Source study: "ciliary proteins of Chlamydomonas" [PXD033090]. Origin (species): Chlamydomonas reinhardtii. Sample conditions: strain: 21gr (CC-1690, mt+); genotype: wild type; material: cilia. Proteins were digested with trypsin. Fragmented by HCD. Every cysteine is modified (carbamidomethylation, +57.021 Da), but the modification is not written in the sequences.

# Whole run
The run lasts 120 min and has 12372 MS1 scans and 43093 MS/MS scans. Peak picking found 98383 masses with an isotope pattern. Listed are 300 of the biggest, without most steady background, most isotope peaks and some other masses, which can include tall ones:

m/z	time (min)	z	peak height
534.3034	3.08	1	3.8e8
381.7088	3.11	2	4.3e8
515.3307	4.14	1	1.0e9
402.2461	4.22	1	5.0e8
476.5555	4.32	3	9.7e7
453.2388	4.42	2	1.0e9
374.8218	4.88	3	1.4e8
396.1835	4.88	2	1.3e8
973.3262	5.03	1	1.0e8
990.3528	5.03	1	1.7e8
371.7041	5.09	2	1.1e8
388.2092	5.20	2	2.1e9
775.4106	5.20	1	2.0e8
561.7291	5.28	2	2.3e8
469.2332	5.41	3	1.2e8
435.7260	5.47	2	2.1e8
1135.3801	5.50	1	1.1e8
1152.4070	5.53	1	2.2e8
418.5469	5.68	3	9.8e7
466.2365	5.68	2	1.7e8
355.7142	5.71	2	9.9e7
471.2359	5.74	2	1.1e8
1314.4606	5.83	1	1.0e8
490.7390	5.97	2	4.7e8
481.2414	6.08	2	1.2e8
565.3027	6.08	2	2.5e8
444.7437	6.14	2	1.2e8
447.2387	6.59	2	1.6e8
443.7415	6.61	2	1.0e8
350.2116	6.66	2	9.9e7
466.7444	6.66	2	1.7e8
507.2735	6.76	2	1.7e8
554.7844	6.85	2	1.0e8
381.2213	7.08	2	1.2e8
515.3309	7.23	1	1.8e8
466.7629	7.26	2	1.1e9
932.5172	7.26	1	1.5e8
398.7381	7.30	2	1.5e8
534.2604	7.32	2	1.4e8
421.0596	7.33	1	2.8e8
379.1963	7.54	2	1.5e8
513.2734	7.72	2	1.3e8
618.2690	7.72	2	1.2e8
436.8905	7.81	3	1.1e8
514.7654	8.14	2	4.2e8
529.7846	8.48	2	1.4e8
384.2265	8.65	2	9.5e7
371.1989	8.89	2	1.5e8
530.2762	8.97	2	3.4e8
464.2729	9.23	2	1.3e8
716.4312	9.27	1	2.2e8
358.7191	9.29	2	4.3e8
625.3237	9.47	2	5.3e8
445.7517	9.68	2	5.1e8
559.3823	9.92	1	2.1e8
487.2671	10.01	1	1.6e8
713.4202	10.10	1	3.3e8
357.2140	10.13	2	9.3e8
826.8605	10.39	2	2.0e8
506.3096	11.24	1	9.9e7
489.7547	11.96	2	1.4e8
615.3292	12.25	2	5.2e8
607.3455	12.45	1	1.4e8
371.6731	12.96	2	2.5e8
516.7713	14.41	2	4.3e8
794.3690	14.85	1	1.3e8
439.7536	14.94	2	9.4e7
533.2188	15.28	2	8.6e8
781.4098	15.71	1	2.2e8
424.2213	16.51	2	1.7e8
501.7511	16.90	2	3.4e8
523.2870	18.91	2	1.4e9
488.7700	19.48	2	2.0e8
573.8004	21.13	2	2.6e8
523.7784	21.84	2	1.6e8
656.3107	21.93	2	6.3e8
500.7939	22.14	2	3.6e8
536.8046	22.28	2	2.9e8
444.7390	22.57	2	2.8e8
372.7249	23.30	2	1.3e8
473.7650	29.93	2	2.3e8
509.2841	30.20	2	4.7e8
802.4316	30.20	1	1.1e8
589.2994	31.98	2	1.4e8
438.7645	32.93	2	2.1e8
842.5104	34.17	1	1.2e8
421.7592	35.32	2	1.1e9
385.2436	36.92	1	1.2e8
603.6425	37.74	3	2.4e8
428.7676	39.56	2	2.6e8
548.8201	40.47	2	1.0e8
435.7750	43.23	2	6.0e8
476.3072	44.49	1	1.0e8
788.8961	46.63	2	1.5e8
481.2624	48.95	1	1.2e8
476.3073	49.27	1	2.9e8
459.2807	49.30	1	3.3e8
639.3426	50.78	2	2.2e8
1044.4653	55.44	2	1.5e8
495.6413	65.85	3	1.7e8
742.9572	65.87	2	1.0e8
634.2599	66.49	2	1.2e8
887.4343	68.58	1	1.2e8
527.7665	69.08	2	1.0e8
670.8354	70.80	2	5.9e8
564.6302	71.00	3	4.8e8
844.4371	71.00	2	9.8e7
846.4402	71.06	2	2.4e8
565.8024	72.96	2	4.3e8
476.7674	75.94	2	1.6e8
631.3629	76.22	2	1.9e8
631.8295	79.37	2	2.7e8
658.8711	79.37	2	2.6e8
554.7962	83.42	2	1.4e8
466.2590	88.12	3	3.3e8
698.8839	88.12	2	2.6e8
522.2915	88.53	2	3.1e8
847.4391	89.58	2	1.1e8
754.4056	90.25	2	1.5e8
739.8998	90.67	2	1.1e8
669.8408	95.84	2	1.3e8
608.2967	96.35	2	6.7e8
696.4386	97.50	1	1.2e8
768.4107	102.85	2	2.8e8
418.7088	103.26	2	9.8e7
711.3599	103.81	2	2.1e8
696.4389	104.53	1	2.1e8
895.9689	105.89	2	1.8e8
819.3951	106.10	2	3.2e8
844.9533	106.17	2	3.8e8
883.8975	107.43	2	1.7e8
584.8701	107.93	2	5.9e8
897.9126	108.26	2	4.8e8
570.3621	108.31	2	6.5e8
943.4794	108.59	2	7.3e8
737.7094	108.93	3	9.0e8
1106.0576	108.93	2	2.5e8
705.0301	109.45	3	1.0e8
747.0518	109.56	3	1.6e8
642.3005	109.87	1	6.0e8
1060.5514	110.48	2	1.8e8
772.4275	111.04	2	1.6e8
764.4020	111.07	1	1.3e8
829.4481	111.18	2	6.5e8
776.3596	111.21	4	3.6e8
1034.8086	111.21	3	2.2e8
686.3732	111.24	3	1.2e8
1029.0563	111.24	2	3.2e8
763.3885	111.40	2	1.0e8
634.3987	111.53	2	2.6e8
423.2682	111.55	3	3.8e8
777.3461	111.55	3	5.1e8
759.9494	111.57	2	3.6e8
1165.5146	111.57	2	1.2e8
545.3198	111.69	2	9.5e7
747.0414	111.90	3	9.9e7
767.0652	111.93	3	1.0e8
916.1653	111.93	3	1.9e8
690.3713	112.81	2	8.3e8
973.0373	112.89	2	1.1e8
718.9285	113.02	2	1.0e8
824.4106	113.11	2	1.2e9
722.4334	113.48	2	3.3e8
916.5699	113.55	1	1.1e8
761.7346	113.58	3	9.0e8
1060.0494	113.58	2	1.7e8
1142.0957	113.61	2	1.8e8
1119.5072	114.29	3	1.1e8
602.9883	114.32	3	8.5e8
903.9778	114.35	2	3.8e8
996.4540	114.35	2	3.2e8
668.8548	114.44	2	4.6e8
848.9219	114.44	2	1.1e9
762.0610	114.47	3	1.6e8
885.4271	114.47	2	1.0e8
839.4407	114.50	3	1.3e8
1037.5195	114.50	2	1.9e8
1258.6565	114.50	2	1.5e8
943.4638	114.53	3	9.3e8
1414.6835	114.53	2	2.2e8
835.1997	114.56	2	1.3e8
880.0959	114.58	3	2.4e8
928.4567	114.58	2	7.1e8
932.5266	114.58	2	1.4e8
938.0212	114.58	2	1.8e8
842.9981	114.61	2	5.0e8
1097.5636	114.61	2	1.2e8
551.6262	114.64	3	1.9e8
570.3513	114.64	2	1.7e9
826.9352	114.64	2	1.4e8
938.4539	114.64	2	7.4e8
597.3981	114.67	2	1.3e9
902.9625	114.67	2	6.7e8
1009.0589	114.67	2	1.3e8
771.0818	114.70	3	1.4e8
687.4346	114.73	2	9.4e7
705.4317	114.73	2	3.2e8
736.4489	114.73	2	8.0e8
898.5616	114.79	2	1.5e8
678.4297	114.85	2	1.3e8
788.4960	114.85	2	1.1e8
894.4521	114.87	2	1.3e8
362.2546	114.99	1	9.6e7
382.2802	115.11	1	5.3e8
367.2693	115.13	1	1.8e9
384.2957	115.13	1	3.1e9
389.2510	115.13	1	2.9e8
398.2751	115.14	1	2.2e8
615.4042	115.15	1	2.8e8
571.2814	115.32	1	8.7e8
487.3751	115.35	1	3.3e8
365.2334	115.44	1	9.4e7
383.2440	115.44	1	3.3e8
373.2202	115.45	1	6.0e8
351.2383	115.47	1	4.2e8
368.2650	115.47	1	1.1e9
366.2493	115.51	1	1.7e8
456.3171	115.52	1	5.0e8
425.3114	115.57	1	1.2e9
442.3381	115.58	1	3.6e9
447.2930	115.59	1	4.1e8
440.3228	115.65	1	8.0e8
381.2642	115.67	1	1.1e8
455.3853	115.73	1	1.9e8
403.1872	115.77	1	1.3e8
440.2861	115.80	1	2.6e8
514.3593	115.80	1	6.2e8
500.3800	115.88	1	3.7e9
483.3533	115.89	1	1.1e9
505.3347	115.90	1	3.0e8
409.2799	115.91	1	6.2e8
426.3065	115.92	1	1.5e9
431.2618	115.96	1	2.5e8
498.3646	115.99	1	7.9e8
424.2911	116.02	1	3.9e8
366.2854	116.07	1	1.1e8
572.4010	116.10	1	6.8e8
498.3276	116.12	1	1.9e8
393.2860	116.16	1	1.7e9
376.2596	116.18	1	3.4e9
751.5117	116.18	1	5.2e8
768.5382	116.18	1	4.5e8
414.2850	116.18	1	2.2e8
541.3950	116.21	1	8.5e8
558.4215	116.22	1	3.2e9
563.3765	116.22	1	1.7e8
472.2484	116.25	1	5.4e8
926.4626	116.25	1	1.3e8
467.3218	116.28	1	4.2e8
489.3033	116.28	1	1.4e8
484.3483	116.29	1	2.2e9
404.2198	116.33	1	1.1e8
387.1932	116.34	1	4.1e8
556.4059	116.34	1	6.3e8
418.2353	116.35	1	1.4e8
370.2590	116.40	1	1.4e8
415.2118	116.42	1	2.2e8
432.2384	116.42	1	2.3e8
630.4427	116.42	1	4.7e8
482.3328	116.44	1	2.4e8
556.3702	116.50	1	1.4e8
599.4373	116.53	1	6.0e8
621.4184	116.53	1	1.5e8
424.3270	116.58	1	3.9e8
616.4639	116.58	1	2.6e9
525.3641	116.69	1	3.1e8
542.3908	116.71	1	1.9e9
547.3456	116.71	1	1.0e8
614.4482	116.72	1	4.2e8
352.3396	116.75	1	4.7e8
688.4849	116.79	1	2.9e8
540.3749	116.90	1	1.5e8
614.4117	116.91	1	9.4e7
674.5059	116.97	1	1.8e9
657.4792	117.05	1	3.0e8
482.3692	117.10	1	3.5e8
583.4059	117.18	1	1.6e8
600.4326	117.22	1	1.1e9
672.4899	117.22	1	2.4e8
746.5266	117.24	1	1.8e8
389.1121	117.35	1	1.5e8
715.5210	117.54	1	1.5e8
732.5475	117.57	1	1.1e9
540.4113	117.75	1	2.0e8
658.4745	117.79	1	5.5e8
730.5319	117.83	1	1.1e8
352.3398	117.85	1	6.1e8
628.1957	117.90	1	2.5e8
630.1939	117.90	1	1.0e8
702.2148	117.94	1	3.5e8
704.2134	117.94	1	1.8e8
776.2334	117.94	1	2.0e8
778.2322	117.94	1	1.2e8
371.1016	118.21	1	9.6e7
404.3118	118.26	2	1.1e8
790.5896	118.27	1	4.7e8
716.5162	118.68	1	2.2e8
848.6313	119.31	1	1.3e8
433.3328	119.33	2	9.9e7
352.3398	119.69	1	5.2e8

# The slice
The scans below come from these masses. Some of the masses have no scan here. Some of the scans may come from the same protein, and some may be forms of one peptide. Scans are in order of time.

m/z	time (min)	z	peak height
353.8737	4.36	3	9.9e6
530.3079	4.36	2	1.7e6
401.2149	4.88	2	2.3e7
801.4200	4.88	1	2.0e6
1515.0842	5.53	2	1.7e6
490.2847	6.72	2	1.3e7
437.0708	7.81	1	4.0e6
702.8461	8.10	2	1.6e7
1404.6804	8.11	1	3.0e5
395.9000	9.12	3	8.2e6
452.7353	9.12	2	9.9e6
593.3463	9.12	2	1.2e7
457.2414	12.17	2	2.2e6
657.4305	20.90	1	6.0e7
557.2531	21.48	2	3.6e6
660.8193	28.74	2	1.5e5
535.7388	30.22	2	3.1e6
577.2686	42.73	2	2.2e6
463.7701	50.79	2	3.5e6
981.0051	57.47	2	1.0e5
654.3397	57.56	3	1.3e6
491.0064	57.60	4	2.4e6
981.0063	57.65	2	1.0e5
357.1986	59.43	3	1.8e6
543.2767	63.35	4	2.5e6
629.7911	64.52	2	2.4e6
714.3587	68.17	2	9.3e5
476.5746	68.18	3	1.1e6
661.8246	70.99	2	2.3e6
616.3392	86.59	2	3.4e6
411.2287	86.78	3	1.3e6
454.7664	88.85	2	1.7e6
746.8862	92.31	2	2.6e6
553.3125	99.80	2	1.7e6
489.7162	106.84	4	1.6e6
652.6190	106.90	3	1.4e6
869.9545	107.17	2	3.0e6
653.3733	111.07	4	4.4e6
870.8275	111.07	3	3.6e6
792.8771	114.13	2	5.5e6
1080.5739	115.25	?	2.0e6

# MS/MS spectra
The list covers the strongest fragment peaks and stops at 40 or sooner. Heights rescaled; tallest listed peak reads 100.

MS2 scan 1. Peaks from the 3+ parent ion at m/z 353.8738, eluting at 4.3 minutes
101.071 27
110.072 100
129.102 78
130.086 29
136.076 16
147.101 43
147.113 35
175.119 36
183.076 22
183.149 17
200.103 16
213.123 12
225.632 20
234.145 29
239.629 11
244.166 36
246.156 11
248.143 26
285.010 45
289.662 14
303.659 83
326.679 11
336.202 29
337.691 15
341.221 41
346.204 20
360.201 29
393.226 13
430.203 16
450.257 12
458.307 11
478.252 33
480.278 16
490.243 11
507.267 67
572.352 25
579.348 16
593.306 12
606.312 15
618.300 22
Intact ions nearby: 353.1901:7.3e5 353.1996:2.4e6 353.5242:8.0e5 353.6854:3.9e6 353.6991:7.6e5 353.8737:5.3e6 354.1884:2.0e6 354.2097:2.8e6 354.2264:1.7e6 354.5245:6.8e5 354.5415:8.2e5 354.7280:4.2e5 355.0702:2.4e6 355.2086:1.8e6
Suggested sequence: RPSHQLPPK
Confidence in the match: very high
Other possibilities: -
Source protein: Radial spoke protein 10 (CHLRE_16g690450v5, A0A2K3CU78)
Peak assignments: 101.071 imm(Q), 110.072 imm(H), 129.102 y1-H2O, 130.086 y1-NH3, 147.113 y1, 239.629 b4 2+, 244.166 y2, 303.659 b5 2+, 341.221 y3, 360.201 b6 2+, 450.257 a4, 478.252 b4, 606.312 b5

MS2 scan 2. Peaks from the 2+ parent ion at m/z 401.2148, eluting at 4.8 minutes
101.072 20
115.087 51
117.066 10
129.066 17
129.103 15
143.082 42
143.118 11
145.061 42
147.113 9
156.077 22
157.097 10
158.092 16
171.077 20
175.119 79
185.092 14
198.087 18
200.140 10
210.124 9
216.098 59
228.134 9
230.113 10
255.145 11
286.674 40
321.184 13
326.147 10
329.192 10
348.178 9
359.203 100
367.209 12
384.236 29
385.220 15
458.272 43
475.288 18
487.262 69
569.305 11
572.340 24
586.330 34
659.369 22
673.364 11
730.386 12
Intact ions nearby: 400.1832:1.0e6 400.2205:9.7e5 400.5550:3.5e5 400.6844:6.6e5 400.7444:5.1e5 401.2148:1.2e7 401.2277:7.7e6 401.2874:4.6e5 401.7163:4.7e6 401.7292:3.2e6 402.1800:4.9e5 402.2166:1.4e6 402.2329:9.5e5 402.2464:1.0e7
Suggested sequence: SGAVSAGPR
Confidence in the match: very high
Other possibilities: -
Source protein: Flagellar WD repeat-containing protein Pf20 (PF20, P93107)
Peak assignments: 117.066 a2, 145.061 b2, 158.092 y1-NH3, 175.119 y1, 198.087 b3-H2O, 216.098 b3, 228.134 GAV internal, 255.145 y2-NH3, 329.192 y3, 487.262 y5, 569.305 y6-NH3, 586.330 y6

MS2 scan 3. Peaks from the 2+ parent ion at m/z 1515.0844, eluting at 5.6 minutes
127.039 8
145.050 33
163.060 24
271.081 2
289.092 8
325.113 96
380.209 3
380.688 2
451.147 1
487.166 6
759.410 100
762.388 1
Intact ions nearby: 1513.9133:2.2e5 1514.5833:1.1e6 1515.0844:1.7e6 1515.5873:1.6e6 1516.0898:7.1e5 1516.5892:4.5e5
Suggested sequence: not identified

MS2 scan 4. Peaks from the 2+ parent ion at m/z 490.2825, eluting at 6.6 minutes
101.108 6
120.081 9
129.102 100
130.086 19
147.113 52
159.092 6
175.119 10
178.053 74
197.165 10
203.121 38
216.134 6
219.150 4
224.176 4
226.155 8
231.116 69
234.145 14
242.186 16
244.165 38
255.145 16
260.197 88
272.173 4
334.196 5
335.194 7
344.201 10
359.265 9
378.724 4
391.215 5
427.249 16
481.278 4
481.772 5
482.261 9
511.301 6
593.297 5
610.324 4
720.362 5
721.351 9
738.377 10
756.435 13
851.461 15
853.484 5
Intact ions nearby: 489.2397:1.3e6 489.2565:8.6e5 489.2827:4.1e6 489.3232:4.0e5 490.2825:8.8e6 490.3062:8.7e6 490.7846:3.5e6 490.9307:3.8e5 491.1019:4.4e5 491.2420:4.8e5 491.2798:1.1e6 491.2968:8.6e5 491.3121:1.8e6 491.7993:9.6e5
Suggested sequence: KLQQFTSK
Confidence in the match: very high
Other possibilities: -
Source protein: Flagellar WD repeat-containing protein Pf20 (PF20, P93107)
Peak assignments: 101.108 a1, 120.081 imm(F), 129.102 y1-H2O, 130.086 y1-NH3, 147.113 y1, 216.134 y2-H2O, 224.176 b2-H2O, 234.145 y2, 242.186 b2, 335.194 y3, 481.278 prec-H2O 2+, 481.772 prec-NH3 2+, 482.261 y4, 593.297 y5-NH3, 610.324 y5, 720.362 y6-H2O, 721.351 y6-NH3, 738.377 y6, 851.461 y7

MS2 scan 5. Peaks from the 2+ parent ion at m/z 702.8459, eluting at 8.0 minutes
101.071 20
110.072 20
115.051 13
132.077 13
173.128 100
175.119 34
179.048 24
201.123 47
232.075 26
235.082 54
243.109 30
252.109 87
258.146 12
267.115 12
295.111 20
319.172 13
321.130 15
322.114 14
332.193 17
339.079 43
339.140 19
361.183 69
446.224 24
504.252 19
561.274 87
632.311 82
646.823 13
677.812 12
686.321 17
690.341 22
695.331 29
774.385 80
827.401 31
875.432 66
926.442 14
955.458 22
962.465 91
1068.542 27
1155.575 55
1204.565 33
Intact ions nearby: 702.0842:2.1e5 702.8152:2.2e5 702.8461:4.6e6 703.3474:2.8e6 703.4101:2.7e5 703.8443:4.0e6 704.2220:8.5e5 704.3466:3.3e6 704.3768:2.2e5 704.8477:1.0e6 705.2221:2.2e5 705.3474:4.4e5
Suggested sequence: SLGGQSTAAAGGGASGR
Confidence in the match: very high
Other possibilities: -
Source protein: Flagellar WD repeat-containing protein Pf20 (PF20, P93107)
Peak assignments: 101.071 imm(Q), 115.051 GG internal, 173.128 a2, 175.119 y1, 201.123 b2, 243.109 GGQ internal, 258.146 b3, 319.172 y3, 504.252 y6, 561.274 y7, 632.311 y8, 686.321 y9-NH3, 774.385 y10, 875.432 y11, 962.465 y12, 1204.565 y15

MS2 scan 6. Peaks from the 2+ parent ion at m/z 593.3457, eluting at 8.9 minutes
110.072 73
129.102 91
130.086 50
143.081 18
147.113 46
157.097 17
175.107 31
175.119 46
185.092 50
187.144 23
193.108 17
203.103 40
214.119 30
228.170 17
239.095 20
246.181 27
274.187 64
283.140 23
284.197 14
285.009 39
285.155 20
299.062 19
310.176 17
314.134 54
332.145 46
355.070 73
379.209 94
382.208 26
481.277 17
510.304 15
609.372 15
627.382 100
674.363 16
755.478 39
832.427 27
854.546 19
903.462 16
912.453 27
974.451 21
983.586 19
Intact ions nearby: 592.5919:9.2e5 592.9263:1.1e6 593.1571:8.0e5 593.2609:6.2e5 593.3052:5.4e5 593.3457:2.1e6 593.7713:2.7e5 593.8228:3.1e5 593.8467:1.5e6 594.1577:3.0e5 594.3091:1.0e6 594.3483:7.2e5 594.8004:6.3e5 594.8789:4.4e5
Suggested sequence: TTEVKPGQVVK
Confidence in the match: very high
Other possibilities: -
Source protein: Flagellar WD repeat-containing protein Pf20 (PF20, P93107)
Peak assignments: 129.102 y1-H2O, 130.086 y1-NH3, 147.113 y1, 175.107 a2, 185.092 b2-H2O, 203.103 b2, 228.170 y2-H2O, 246.181 y2, 283.140 PGQ internal, 285.155 GQV internal, 314.134 b3-H2O, 332.145 b3, 382.208 PGQV internal, 481.277 PGQVV internal, 627.382 y6, 755.478 y7, 854.546 y8, 983.586 y9

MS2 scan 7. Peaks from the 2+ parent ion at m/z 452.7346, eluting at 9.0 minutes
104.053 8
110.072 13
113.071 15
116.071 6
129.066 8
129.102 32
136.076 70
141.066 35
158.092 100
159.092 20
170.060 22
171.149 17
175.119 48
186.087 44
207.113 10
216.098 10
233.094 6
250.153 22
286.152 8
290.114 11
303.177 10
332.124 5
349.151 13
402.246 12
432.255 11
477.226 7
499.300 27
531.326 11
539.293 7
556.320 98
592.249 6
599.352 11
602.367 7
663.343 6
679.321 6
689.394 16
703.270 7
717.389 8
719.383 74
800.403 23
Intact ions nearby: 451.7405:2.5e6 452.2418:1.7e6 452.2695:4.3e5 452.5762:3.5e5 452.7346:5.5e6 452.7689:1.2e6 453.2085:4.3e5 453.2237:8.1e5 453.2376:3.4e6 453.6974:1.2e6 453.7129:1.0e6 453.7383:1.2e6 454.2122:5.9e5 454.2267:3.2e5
Suggested sequence: NAYGPVQR
Confidence in the match: very high
Other possibilities: -
Source protein: Radial spoke protein 10 (CHLRE_16g690450v5, A0A2K3CU78)
Peak assignments: 136.076 imm(Y), 158.092 a2, 175.119 y1, 186.087 b2, 250.153 y4 2+, 286.152 y2-NH3, 303.177 y2, 332.124 b3-NH3, 349.151 b3, 402.246 y3, 499.300 y4, 539.293 y5-NH3, 556.320 y5, 719.383 y6

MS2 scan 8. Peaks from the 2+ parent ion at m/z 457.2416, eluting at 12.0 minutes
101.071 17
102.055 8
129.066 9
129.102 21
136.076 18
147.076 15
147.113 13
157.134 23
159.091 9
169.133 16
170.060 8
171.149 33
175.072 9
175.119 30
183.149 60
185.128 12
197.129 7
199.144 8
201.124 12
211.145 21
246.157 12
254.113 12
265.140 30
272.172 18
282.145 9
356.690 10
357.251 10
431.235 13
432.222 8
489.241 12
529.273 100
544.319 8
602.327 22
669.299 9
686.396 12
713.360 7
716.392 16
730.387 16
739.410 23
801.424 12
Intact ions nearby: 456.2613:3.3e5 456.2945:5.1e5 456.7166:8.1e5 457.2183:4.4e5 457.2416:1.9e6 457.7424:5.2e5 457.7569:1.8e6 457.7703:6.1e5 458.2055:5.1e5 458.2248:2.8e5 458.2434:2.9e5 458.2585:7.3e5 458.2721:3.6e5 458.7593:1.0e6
Suggested sequence: SSPLPGAER
Confidence in the match: very high
Other possibilities: -
Source protein: Flagellar WD repeat-containing protein Pf20 (PF20, P93107)
Peak assignments: 102.055 imm(E), 147.076 a2, 175.072 b2, 175.119 y1, 254.113 b3-H2O, 265.140 y5 2+, 432.222 y4, 529.273 y5, 739.410 y7

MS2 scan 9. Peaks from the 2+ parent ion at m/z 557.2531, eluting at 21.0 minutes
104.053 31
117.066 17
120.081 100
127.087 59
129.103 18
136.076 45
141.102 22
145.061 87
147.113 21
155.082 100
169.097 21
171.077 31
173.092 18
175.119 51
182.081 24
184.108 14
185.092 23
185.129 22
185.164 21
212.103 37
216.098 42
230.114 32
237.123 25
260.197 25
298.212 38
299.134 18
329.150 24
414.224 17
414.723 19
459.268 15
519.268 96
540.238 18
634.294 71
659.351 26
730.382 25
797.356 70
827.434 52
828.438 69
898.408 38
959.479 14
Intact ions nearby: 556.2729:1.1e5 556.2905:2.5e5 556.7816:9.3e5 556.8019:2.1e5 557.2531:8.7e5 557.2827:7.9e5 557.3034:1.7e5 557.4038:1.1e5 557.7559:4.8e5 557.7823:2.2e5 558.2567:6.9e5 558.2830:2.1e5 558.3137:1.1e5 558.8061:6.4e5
Suggested sequence: SGATYDGTWR
Confidence in the match: very high
Other possibilities: -
Source protein: Radial spoke protein 10 (CHLRE_16g690450v5, A0A2K3CU78)
Peak assignments: 117.066 a2, 136.076 imm(Y), 145.061 b2, 175.119 y1, 212.103 GAT-H2O internal, 216.098 b3, 230.114 GAT internal, 299.134 b4-H2O, 519.268 y4, 634.294 y5, 797.356 y6, 898.408 y7
Likely interfering peptide: GPMPAAEAAAAR, charge 2, m/z 556.78; its peaks: 155.082 b2, 459.268 y5, 659.351 y7, 730.382 y8, 827.434 y9

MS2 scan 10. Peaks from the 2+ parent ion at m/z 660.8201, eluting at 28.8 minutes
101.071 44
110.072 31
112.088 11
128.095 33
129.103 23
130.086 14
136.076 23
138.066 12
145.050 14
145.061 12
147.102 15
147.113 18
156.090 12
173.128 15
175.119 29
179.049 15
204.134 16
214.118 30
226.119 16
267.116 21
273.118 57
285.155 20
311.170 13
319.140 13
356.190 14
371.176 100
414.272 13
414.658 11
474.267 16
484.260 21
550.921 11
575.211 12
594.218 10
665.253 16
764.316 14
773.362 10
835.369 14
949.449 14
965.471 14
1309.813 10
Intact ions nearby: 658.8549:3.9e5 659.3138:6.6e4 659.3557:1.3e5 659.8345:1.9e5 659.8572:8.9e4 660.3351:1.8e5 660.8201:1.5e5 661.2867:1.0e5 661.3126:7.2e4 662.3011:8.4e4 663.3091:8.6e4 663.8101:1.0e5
Suggested sequence: SGQVLAVACDDGK isolated at M+1
Confidence in the match: very high
Other possibilities: -
Source protein: Flagellar WD repeat-containing protein Pf20 (PF20, P93107)
Peak assignments: 101.071 imm(Q), 129.103 y1-H2O, 130.086 y1-NH3, 145.061 b2, 147.113 y1, 204.134 y2, 273.118 b3, 285.155 GQV internal, 594.218 y5, 665.253 y6, 764.316 y7, 835.369 y8

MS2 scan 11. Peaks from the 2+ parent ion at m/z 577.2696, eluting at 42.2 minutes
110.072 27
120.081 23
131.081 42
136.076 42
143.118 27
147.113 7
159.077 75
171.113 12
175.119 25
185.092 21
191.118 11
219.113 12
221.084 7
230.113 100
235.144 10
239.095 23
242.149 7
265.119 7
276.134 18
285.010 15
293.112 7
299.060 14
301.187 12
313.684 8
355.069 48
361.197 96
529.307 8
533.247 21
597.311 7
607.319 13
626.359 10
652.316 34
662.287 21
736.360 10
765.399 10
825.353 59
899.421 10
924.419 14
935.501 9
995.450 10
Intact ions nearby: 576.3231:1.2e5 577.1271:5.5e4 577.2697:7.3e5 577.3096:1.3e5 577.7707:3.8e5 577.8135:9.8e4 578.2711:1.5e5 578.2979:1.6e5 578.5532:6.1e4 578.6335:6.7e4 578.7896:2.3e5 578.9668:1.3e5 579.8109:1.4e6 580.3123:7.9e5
Suggested sequence: SAAVYEGDWR
Confidence in the match: very high
Other possibilities: -
Source protein: Radial spoke protein 10 (CHLRE_16g690450v5, A0A2K3CU78)
Peak assignments: 131.081 a2, 136.076 imm(Y), 143.118 AV-CO internal, 159.077 b2, 171.113 AV internal, 175.119 y1, 230.113 b3, 242.149 AAV internal, 265.119 YE-CO internal, 293.112 YE internal, 361.197 y2, 533.247 y4, 662.287 y5, 825.353 y6, 924.419 y7, 995.450 y8

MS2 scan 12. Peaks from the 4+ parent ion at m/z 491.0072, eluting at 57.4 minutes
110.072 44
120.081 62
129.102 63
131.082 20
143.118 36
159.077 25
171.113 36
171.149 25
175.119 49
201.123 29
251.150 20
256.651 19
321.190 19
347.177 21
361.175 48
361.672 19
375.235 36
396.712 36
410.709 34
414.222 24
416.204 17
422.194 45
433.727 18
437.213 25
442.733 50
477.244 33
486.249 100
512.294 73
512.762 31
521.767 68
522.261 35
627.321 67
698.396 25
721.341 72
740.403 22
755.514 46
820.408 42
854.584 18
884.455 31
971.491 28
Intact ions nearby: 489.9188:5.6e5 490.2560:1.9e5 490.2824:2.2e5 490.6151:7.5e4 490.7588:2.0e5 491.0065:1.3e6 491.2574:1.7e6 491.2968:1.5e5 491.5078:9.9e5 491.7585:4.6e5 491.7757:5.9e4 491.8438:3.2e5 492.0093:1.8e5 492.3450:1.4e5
Suggested sequence: FHHLGEVVASGSLDHTVR
Confidence in the match: very high
Other possibilities: -
Source protein: Flagellar WD repeat-containing protein Pf20 (PF20, P93107)
Peak assignments: 110.072 imm(H), 120.081 imm(F), 131.082 AS-CO internal, 143.118 LG-CO internal, 159.077 AS internal, 171.113 LG internal, 175.119 y1, 201.123 SL internal, 251.150 HL internal, 256.651 y4 2+, 361.175 b6 2+, 375.235 y3, 410.709 b7 2+, 414.222 y7 2+, 422.194 b3, 433.727 y8-H2O 2+, 437.213 HLGE internal, 442.733 y8 2+, 477.244 y9-H2O 2+, 486.249 y9 2+, 512.294 y4, 512.762 y10-H2O 2+, 521.767 y10 2+, 627.321 y5, 721.341 b6, 740.403 y6, 820.408 b7, 884.455 y8, 971.491 y9

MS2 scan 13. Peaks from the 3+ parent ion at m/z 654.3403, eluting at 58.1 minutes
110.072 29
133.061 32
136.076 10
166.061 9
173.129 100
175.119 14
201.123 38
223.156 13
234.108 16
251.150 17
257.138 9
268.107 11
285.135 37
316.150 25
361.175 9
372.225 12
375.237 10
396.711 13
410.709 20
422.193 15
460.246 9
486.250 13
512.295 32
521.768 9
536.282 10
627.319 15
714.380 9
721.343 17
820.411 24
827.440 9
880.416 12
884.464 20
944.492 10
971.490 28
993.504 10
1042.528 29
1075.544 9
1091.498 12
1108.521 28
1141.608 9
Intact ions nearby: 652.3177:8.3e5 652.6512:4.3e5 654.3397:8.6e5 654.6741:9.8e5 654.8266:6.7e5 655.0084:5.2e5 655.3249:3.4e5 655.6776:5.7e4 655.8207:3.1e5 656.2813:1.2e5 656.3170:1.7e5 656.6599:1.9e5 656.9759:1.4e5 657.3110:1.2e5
Same neutral mass as scan 12, in a different charge state. Shared peaks include that scan's y1, y3, y4, y5, y8, y9, y9 2+ and y10 2+.
Suggested sequence: FHHLGEVVASGSLDHTVR
Confidence in the match: very high
Other possibilities: -
Source protein: Flagellar WD repeat-containing protein Pf20 (PF20, P93107)
Peak assignments: 110.072 imm(H), 173.129 SL-CO internal, 175.119 y1, 201.123 SL internal, 223.156 HL-CO internal, 251.150 HL internal, 257.138 a2, 285.135 b2, 316.150 SLD internal, 361.175 b6 2+, 375.237 y3, 410.709 b7 2+, 422.193 b3, 460.246 b8 2+, 486.250 y9 2+, 512.295 y4, 521.768 y10 2+, 627.319 y5, 721.343 b6, 820.411 b7, 827.440 y7, 884.464 y8, 971.490 y9, 1042.528 y10, 1141.608 y11

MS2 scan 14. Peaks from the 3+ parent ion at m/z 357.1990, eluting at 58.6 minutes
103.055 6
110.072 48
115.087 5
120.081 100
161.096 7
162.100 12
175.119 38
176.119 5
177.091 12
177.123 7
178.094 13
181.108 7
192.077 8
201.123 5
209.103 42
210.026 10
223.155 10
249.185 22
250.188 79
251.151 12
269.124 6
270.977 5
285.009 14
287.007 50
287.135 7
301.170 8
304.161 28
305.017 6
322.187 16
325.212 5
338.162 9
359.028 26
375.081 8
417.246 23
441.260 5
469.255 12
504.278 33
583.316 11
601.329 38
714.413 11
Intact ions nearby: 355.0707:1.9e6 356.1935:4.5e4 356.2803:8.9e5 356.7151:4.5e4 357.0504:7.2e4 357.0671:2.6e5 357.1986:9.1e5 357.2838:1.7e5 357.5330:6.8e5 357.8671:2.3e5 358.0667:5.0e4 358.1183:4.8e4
Suggested sequence: FAHLPSLER
Confidence in the match: very high
Other possibilities: -
Source protein: Radial spoke protein 10 (CHLRE_16g690450v5, A0A2K3CU78)
Peak assignments: 110.072 imm(H), 120.081 imm(F), 175.119 y1, 181.108 AH-CO internal, 201.123 SL internal, 209.103 AH internal, 223.155 HL-CO internal, 251.151 HL internal, 287.135 y2-NH3, 301.170 y5 2+, 304.161 y2, 322.187 AHL internal, 338.162 b3-H2O, 417.246 y3, 441.260 a4, 469.255 b4, 504.278 y4, 583.316 y5-H2O, 601.329 y5, 714.413 y6

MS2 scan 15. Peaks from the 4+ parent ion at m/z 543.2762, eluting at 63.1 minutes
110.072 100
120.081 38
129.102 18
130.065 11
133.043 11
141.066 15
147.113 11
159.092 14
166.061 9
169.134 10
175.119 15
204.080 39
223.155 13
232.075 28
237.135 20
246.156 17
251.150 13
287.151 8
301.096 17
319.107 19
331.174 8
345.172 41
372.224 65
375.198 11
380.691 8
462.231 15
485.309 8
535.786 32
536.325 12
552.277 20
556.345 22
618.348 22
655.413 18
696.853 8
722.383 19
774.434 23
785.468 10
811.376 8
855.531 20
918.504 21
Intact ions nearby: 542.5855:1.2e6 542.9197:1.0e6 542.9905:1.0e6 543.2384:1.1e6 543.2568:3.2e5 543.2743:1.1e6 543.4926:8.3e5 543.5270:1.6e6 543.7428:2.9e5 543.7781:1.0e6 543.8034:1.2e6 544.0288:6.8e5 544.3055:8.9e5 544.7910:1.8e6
Suggested sequence: HLATEHAPGGGHSPVADLTFR
Confidence in the match: high
Other possibilities: -
Source protein: Radial spoke protein 10 (CHLRE_16g690450v5, A0A2K3CU78)
Peak assignments: 110.072 imm(H), 120.081 imm(F), 175.119 y1, 223.155 a2, 251.150 b2, 345.172 b6 2+, 380.691 b7 2+, 552.277 b5, 696.853 y14-H2O 2+, 722.383 y6, 918.504 y8

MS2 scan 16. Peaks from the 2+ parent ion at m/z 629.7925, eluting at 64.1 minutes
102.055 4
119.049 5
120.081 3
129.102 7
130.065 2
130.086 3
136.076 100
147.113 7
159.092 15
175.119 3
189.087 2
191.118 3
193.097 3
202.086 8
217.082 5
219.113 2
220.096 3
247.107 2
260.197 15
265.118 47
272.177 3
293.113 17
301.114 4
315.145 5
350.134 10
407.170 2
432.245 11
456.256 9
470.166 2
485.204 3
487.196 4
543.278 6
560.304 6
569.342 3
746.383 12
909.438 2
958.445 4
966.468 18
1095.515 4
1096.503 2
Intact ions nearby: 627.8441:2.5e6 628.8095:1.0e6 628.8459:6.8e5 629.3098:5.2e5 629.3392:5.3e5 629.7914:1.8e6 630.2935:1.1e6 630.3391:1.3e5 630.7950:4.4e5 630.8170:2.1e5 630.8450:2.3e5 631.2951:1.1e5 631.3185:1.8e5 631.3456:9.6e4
Suggested sequence: YEGYWQGDLK
Confidence in the match: very high
Other possibilities: -
Source protein: Radial spoke protein 10 (CHLRE_16g690450v5, A0A2K3CU78)
Peak assignments: 102.055 imm(E), 129.102 y1-H2O, 130.086 y1-NH3, 136.076 imm(Y), 147.113 y1, 159.092 imm(W), 260.197 y2, 265.118 a2, 293.113 b2, 301.114 QGD internal, 315.145 WQ internal, 350.134 b3, 407.170 GYW internal, 432.245 y4, 487.196 WQGD internal, 543.278 y5-NH3, 560.304 y5, 746.383 y6, 909.438 y7, 966.468 y8, 1095.515 y9

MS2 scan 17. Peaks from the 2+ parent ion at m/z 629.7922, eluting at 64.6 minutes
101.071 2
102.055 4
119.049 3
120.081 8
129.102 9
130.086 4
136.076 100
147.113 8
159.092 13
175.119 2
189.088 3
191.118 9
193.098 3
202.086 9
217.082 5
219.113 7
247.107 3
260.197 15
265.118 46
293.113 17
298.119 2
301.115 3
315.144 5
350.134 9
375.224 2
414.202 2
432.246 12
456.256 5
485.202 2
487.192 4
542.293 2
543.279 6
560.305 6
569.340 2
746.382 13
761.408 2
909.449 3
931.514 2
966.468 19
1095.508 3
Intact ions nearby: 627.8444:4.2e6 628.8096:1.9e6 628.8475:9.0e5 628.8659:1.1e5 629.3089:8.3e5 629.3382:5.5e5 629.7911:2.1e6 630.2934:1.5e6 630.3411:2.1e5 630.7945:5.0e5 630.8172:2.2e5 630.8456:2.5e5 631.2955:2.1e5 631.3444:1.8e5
Same precursor as scan 16. Recurring here: scan 16's y1, y2, y4, y5, y6, y7, y8 and y9.
Suggested sequence: YEGYWQGDLK
Confidence in the match: very high
Other possibilities: -
Source protein: Radial spoke protein 10 (CHLRE_16g690450v5, A0A2K3CU78)
Peak assignments: 101.071 imm(Q), 102.055 imm(E), 129.102 y1-H2O, 130.086 y1-NH3, 136.076 imm(Y), 147.113 y1, 159.092 imm(W), 260.197 y2, 265.118 a2, 293.113 b2, 301.115 QGD internal, 315.144 WQ internal, 350.134 b3, 375.224 y3, 432.246 y4, 487.192 WQGD internal, 542.293 y5-H2O, 543.279 y5-NH3, 560.305 y5, 746.382 y6, 909.449 y7, 966.468 y8, 1095.508 y9

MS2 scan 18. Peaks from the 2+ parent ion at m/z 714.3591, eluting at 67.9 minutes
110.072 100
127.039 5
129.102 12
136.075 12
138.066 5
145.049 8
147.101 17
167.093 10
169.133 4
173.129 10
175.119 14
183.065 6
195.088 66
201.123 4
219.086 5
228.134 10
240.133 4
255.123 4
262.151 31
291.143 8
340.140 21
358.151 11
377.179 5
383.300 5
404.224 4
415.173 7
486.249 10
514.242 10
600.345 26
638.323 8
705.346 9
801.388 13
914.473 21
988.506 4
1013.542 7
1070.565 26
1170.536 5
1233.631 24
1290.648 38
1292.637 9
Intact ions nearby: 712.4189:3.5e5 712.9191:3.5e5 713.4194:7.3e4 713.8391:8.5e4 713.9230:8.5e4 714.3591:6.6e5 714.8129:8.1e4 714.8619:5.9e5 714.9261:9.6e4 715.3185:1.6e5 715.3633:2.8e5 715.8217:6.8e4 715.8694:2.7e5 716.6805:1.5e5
Suggested sequence: HGYGVLYYATGAR
Confidence in the match: very high
Other possibilities: -
Source protein: Radial spoke protein 10 (CHLRE_16g690450v5, A0A2K3CU78)
Peak assignments: 110.072 imm(H), 136.075 imm(Y), 167.093 a2, 175.119 y1, 195.088 b2, 340.140 b3-H2O, 358.151 b3, 404.224 y4, 415.173 b4, 486.249 a5, 514.242 b5, 638.323 y6, 705.346 prec-H2O 2+, 801.388 y7, 914.473 y8, 1013.542 y9, 1070.565 y10, 1233.631 y11, 1290.648 y12

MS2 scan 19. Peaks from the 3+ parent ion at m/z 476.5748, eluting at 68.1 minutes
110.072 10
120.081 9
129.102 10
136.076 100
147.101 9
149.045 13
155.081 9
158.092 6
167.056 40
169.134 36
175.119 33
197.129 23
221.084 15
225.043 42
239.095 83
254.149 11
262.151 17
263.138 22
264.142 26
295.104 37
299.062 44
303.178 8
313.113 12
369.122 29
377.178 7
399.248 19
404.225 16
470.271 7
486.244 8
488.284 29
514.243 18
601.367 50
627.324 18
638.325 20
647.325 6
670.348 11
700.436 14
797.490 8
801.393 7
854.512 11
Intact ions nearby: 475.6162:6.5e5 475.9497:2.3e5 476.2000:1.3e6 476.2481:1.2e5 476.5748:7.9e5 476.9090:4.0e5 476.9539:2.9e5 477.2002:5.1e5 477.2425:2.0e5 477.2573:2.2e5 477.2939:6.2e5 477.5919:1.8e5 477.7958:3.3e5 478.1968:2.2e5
Same neutral mass as scan 18, at another charge and at about the same time. The peaks in common include scan 18's b5, y1, y4, y6 and y7.
Suggested sequence: HGYGVLYYATGAR
Confidence in the match: very high
Other possibilities: -
Source protein: Radial spoke protein 10 (CHLRE_16g690450v5, A0A2K3CU78)
Peak assignments: 110.072 imm(H), 136.076 imm(Y), 158.092 y1-NH3, 175.119 y1, 303.178 y3, 404.225 y4, 486.244 a5, 514.243 b5, 627.324 b6, 638.325 y6, 801.393 y7

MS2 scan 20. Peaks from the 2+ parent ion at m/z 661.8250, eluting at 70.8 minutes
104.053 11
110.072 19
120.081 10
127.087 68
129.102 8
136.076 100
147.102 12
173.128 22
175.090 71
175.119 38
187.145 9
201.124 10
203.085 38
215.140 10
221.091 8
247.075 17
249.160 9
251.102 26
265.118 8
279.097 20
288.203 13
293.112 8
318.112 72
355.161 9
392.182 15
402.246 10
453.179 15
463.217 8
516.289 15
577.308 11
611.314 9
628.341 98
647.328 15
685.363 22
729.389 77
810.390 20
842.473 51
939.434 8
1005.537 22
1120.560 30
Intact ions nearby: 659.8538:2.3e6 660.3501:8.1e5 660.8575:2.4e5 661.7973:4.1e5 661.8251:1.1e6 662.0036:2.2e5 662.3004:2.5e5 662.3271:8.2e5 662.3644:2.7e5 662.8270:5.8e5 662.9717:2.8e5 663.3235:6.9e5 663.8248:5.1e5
Suggested sequence: AMDYLTPEQVR
Confidence in the match: very high
Other possibilities: -
Source protein: Radial spoke protein 10 (CHLRE_16g690450v5, A0A2K3CU78)
Peak assignments: 104.053 imm(M), 136.076 imm(Y), 175.090 a2, 175.119 y1, 187.145 LT-CO internal, 203.085 b2, 215.140 LT internal, 247.075 MD internal, 251.102 DY-CO internal, 279.097 DY internal, 318.112 b3, 355.161 PEQ internal, 392.182 DYL internal, 402.246 y3, 611.314 y5-NH3, 628.341 y5, 729.389 y6, 842.473 y7, 1005.537 y8, 1120.560 y9

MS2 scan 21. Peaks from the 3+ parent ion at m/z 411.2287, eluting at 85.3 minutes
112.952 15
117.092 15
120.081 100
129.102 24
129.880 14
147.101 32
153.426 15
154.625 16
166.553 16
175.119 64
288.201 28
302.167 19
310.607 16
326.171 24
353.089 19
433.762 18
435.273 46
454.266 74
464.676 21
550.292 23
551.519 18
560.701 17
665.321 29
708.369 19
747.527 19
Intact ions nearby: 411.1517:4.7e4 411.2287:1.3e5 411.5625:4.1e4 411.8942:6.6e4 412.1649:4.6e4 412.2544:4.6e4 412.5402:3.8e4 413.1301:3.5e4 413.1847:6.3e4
Suggested sequence: KPEVIDDFLR
Confidence in the match: very high
Other possibilities: -
Source protein: Flagellar WD repeat-containing protein Pf20 (PF20, P93107)
Peak assignments: 120.081 imm(F), 175.119 y1, 288.201 y2, 326.171 PEV internal, 435.273 y3, 454.266 b4, 550.292 y4, 665.321 y5

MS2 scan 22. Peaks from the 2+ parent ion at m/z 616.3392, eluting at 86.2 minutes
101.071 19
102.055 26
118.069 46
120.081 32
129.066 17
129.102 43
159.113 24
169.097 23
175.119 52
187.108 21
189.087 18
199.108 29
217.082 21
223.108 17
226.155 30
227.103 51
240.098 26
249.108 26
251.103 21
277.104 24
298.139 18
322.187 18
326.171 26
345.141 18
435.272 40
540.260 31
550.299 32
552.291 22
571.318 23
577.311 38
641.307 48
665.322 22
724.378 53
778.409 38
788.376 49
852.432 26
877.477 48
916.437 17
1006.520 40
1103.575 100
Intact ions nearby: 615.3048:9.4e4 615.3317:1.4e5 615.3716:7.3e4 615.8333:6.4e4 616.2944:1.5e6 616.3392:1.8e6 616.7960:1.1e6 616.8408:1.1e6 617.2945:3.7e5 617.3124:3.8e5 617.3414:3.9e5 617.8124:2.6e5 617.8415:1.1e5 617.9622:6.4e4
Same neutral mass as scan 21, at another charge. Shared peaks include scan 21's y1, y3, y4 and y5.
Suggested sequence: KPEVIDDFLR
Confidence in the match: very high
Other possibilities: -
Source protein: Flagellar WD repeat-containing protein Pf20 (PF20, P93107)
Peak assignments: 102.055 imm(E), 120.081 imm(F), 175.119 y1, 226.155 b2, 326.171 PEV internal, 435.272 y3, 550.299 y4, 552.291 y9 2+, 665.322 y5, 778.409 y6, 877.477 y7, 1006.520 y8, 1103.575 y9
Likely interfering peptide: VSEQFTAM(+15.99)FR, charge 2, m/z 616.29; its peaks: 187.108 b2, 322.187 y2, 540.260 y4, 641.307 y5, 788.376 y6, 916.437 y7

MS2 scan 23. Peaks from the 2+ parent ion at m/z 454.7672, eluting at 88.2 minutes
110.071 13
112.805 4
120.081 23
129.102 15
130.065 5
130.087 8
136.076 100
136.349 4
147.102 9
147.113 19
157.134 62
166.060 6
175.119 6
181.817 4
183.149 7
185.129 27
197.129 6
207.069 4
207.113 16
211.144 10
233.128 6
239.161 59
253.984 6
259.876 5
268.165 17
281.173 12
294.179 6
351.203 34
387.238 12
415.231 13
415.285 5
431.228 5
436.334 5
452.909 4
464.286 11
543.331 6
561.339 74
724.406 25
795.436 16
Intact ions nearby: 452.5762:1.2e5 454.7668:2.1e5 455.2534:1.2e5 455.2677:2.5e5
Suggested sequence: LAYPLGFK
Confidence in the match: very high
Other possibilities: -
Source protein: Radial spoke protein 10 (CHLRE_16g690450v5, A0A2K3CU78)
Peak assignments: 120.081 imm(F), 129.102 y1-H2O, 130.087 y1-NH3, 136.076 imm(Y), 147.113 y1, 157.134 a2, 183.149 PL-CO internal, 185.129 b2, 211.144 PL internal, 268.165 PLG internal, 281.173 y5 2+, 294.179 y2, 351.203 y3, 415.231 PLGF internal, 431.228 YPLG internal, 464.286 y4, 561.339 y5, 724.406 y6, 795.436 y7

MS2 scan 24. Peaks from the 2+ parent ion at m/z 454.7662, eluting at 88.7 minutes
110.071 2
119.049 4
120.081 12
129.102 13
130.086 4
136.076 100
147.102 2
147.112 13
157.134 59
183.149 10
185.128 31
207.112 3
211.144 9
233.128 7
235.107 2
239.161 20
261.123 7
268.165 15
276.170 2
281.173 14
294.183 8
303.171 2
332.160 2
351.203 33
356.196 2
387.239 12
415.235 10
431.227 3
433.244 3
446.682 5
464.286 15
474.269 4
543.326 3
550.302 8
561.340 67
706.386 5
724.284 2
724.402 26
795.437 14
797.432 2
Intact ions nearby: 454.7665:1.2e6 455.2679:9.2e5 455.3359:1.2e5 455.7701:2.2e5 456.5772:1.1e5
Same precursor as scan 23. The peaks in common include scan 23's y1, y2, y3, y4, y5, y5 2+, y6 and y7.
Suggested sequence: LAYPLGFK
Confidence in the match: very high
Other possibilities: -
Source protein: Radial spoke protein 10 (CHLRE_16g690450v5, A0A2K3CU78)
Peak assignments: 120.081 imm(F), 129.102 y1-H2O, 130.086 y1-NH3, 136.076 imm(Y), 147.112 y1, 157.134 a2, 183.149 PL-CO internal, 185.128 b2, 207.112 AY-CO internal, 211.144 PL internal, 233.128 YP-CO internal, 235.107 AY internal, 261.123 YP internal, 268.165 PLG internal, 276.170 y2-H2O, 281.173 y5 2+, 294.183 y2, 332.160 AYP internal, 351.203 y3, 415.235 PLGF internal, 431.227 YPLG internal, 464.286 y4, 561.340 y5, 724.402 y6, 795.437 y7

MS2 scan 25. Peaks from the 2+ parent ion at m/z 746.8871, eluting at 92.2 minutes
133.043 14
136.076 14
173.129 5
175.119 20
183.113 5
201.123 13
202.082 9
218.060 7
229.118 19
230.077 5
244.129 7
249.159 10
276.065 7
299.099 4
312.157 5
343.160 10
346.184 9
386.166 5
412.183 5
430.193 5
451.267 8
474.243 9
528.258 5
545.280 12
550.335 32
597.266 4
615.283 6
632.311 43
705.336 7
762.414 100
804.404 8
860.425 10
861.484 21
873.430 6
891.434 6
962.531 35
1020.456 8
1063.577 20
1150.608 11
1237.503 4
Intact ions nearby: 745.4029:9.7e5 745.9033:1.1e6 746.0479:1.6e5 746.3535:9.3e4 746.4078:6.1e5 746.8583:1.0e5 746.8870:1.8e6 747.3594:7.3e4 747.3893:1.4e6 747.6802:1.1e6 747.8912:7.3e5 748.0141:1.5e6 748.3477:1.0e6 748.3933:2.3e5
Suggested sequence: LDNSTTVPDVYLR
Confidence in the match: very high
Other possibilities: -
Source protein: Flagellar WD repeat-containing protein Pf20 (PF20, P93107)
Peak assignments: 136.076 imm(Y), 175.119 y1, 201.123 a2, 202.082 NS internal, 229.118 b2, 230.077 DN internal, 312.157 VPD internal, 343.160 b3, 412.183 b4-H2O, 430.193 b4, 451.267 y3, 550.335 y4, 762.414 y6, 861.484 y7, 962.531 y8, 1063.577 y9, 1150.608 y10
Likely interfering peptide: IYSGHFVSIGCCDISAQGNR, charge 3, m/z 747.68; its peaks: 346.184 y3, 474.243 y4, 545.280 y5, 632.311 y6, 705.336 b6, 804.404 b7, 860.425 y8, 891.434 b8, 1020.456 y9, 1237.503 y11

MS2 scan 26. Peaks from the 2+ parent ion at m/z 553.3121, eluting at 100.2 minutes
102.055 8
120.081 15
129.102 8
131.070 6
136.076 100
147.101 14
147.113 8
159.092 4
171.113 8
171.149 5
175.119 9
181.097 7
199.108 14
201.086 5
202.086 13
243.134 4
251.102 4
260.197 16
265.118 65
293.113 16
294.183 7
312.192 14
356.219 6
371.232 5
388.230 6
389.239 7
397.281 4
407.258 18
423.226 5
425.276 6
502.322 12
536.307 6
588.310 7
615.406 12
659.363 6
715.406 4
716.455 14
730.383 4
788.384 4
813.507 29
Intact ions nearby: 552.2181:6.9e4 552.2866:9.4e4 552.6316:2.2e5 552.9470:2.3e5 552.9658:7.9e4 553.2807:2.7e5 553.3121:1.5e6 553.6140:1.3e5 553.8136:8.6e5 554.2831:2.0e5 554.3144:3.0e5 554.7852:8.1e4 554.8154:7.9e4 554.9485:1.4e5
Suggested sequence: YEPTILELK
Confidence in the match: very high
Other possibilities: -
Source protein: Flagellar WD repeat-containing protein Pf20 (PF20, P93107)
Peak assignments: 102.055 imm(E), 129.102 y1-H2O, 136.076 imm(Y), 147.113 y1, 171.113 PT-CO internal, 181.097 PT-H2O internal, 199.108 PT internal, 243.134 LE internal, 260.197 y2, 265.118 a2, 293.113 b2, 294.183 PTI-H2O internal, 312.192 PTI internal, 356.219 ILE internal, 371.232 y3-H2O, 389.239 y3, 407.258 y7 2+, 425.276 PTIL internal, 502.322 y4, 615.406 y5, 716.455 y6, 813.507 y7

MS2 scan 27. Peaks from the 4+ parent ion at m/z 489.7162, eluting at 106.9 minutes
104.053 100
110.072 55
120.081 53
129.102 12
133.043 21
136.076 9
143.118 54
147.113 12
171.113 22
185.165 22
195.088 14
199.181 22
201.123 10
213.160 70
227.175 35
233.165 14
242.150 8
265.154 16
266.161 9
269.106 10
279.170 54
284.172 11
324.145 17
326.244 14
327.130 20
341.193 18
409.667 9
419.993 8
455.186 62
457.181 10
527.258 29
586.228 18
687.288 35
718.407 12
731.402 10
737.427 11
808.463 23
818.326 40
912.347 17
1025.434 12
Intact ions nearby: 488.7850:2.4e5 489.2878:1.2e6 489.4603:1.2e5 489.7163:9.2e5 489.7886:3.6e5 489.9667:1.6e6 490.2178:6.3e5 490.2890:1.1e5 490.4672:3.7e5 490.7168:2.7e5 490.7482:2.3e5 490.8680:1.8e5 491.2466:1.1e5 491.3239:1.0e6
Suggested sequence: MWHMPGGDLIMCGEGHK
Confidence in the match: very high
Other possibilities: -
Source protein: Flagellar WD repeat-containing protein Pf20 (PF20, P93107)
Peak assignments: 104.053 imm(M), 110.072 imm(H), 129.102 y1-H2O, 133.043 imm(C(cam)), 147.113 y1, 195.088 GH internal, 199.181 LI-CO internal, 227.175 LI internal, 266.161 y2-H2O, 269.106 HM internal, 284.172 y2, 324.145 WH internal, 327.130 PGGD internal, 341.193 y3, 409.667 y7 2+, 455.186 b3, 527.258 y5, 586.228 b4, 687.288 y6, 818.326 y7, 912.347 b8, 1025.434 b9

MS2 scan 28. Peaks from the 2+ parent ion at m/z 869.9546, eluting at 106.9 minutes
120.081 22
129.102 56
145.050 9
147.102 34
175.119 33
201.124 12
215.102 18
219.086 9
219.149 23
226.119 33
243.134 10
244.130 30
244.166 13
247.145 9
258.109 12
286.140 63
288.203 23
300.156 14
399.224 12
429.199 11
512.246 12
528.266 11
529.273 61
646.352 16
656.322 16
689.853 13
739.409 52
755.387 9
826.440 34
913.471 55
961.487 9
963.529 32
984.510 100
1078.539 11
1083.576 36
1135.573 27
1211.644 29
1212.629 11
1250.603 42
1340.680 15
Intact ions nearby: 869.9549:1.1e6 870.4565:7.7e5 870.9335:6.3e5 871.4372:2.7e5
Relative to scan 8, this peptide measures about 825.43 Da heavier. The peaks in common include scan 8's y1, y5 and y7.
Suggested sequence: VDALEQVASSPLPGAER
Confidence in the match: very high
Other possibilities: -
Source protein: Flagellar WD repeat-containing protein Pf20 (PF20, P93107)
Peak assignments: 175.119 y1, 215.102 b2, 226.119 PGA internal, 243.134 LE internal, 258.109 EQ internal, 286.140 b3, 300.156 DAL internal, 399.224 b4, 429.199 DALE internal, 512.246 y5-NH3, 528.266 b5, 529.273 y5, 656.322 b6, 739.409 y7, 755.387 b7, 826.440 b8, 913.471 b9, 984.510 y10, 1083.576 y11, 1211.644 y12, 1340.680 y13

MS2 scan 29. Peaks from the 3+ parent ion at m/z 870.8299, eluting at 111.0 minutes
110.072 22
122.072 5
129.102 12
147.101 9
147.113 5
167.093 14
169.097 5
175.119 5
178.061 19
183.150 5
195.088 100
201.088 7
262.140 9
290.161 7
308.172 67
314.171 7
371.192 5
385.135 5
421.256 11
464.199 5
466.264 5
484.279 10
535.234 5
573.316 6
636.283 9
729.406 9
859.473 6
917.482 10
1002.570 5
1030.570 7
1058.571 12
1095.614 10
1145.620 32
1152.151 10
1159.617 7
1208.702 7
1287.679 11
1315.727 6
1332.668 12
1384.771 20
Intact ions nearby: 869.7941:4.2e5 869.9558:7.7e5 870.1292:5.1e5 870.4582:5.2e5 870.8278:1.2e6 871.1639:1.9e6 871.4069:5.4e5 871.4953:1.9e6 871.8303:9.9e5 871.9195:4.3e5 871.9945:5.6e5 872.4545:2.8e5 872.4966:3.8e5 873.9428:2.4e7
Suggested sequence: GHLLSVANLALHPTKPILVTASDDK
Confidence in the match: high
Other possibilities: -
Source protein: Flagellar WD repeat-containing protein Pf20 (PF20, P93107)
Peak assignments: 110.072 imm(H), 129.102 y1-H2O, 147.113 y1, 167.093 a2, 195.088 b2, 262.140 y2, 290.161 b3-H2O, 308.172 b3, 421.256 b4, 464.199 y4, 535.234 y5, 636.283 y6, 1002.570 y19 2+, 1058.571 y10, 1095.614 y21 2+, 1152.151 y22 2+, 1208.702 y23 2+, 1384.771 y13

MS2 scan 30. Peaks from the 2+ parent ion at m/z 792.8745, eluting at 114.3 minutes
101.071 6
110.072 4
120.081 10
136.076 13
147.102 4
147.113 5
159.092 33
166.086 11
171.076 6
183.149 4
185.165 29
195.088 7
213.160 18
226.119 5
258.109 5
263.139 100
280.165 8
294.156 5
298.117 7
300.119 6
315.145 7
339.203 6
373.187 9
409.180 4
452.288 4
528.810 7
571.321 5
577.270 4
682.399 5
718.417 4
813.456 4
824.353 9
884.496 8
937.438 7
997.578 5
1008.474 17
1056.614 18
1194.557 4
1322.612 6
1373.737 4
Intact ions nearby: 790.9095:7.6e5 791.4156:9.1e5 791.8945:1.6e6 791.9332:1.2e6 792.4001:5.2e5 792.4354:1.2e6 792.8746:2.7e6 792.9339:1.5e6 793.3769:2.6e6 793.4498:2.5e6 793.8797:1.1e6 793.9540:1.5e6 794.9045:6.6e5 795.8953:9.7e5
Suggested sequence: GHVDSVNDLAWQPF
Confidence in the match: very high
Other possibilities: -
Source protein: Flagellar WD repeat-containing protein Pf20 (PF20, P93107)
Peak assignments: 101.071 imm(Q), 110.072 imm(H), 120.081 imm(F), 159.092 imm(W), 166.086 y1, 195.088 b2, 226.119 QP internal, 263.139 y2, 294.156 b3, 315.145 WQ internal, 373.187 y3-H2O, 409.180 b4, 824.353 b8, 937.438 b9, 1008.474 b10, 1194.557 b11, 1322.612 b12

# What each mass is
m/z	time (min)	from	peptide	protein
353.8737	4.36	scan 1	RPSHQLPPK	Radial spoke protein 10 (A0A2K3CU78)
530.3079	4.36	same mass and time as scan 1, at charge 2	RPSHQLPPK	Radial spoke protein 10 (A0A2K3CU78)
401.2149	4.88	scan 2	SGAVSAGPR	PF20
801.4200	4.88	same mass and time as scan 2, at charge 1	SGAVSAGPR	PF20
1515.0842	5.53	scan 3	not assigned	-
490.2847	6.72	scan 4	KLQQFTSK	PF20
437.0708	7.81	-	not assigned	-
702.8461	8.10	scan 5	SLGGQSTAAAGGGASGR	PF20
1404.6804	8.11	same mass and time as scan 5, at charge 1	SLGGQSTAAAGGGASGR	PF20
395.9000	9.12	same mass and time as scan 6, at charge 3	TTEVKPGQVVK	PF20
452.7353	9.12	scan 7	NAYGPVQR	Radial spoke protein 10 (A0A2K3CU78)
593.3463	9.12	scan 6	TTEVKPGQVVK	PF20
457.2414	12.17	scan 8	SSPLPGAER	PF20
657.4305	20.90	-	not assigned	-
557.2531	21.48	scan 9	SGATYDGTWR	Radial spoke protein 10 (A0A2K3CU78)
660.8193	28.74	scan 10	SGQVLAVACDDGK isolated at M+1	PF20
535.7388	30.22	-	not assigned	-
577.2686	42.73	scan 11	SAAVYEGDWR	Radial spoke protein 10 (A0A2K3CU78)
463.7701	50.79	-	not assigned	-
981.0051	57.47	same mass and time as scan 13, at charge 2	FHHLGEVVASGSLDHTVR	PF20
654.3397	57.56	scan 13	FHHLGEVVASGSLDHTVR	PF20
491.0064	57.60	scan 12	FHHLGEVVASGSLDHTVR	PF20
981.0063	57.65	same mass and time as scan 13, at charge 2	FHHLGEVVASGSLDHTVR	PF20
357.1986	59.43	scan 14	FAHLPSLER	Radial spoke protein 10 (A0A2K3CU78)
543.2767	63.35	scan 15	HLATEHAPGGGHSPVADLTFR	Radial spoke protein 10 (A0A2K3CU78)
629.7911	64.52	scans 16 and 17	YEGYWQGDLK	Radial spoke protein 10 (A0A2K3CU78)
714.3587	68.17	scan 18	HGYGVLYYATGAR	Radial spoke protein 10 (A0A2K3CU78)
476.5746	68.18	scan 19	HGYGVLYYATGAR	Radial spoke protein 10 (A0A2K3CU78)
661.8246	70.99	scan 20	AMDYLTPEQVR	Radial spoke protein 10 (A0A2K3CU78)
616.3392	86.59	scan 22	KPEVIDDFLR	PF20
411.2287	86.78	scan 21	KPEVIDDFLR	PF20
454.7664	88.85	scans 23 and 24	LAYPLGFK	Radial spoke protein 10 (A0A2K3CU78)
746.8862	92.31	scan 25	LDNSTTVPDVYLR	PF20
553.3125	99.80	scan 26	YEPTILELK	PF20
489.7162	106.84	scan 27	MWHMPGGDLIMCGEGHK	PF20
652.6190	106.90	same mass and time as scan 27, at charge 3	MWHMPGGDLIMCGEGHK	PF20
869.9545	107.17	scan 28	VDALEQVASSPLPGAER	PF20
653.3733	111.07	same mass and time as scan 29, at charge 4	GHLLSVANLALHPTKPILVTASDDK	PF20
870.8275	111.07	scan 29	GHLLSVANLALHPTKPILVTASDDK	PF20
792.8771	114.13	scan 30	GHVDSVNDLAWQPF	PF20
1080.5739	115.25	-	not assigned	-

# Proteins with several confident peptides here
- Scans 1, 7, 9, 11, 14, 15, 16, 17, 18, 19, 20, 23 and 24: 10 peptides of Radial spoke protein 10 (CHLRE_16g690450v5, A0A2K3CU78). These scans cover residues 33-42, 103-112, 226-248, 328-336, 393-403, 407-427, 441-449, 567-574 and 588-595 of its 761 residues.
- Scans 2, 4, 5, 6, 8, 10, 12, 13, 21, 22, 25, 26, 27, 28, 29 and 30: 14 peptides of Flagellar WD repeat-containing protein Pf20 (PF20, P93107). These scans cover residues 43-50, 60-80, 108-120, 187-195, 219-252, 280-288, 324-348, 352-368, 418-435, 450-463 and 547-559 of its 606 residues.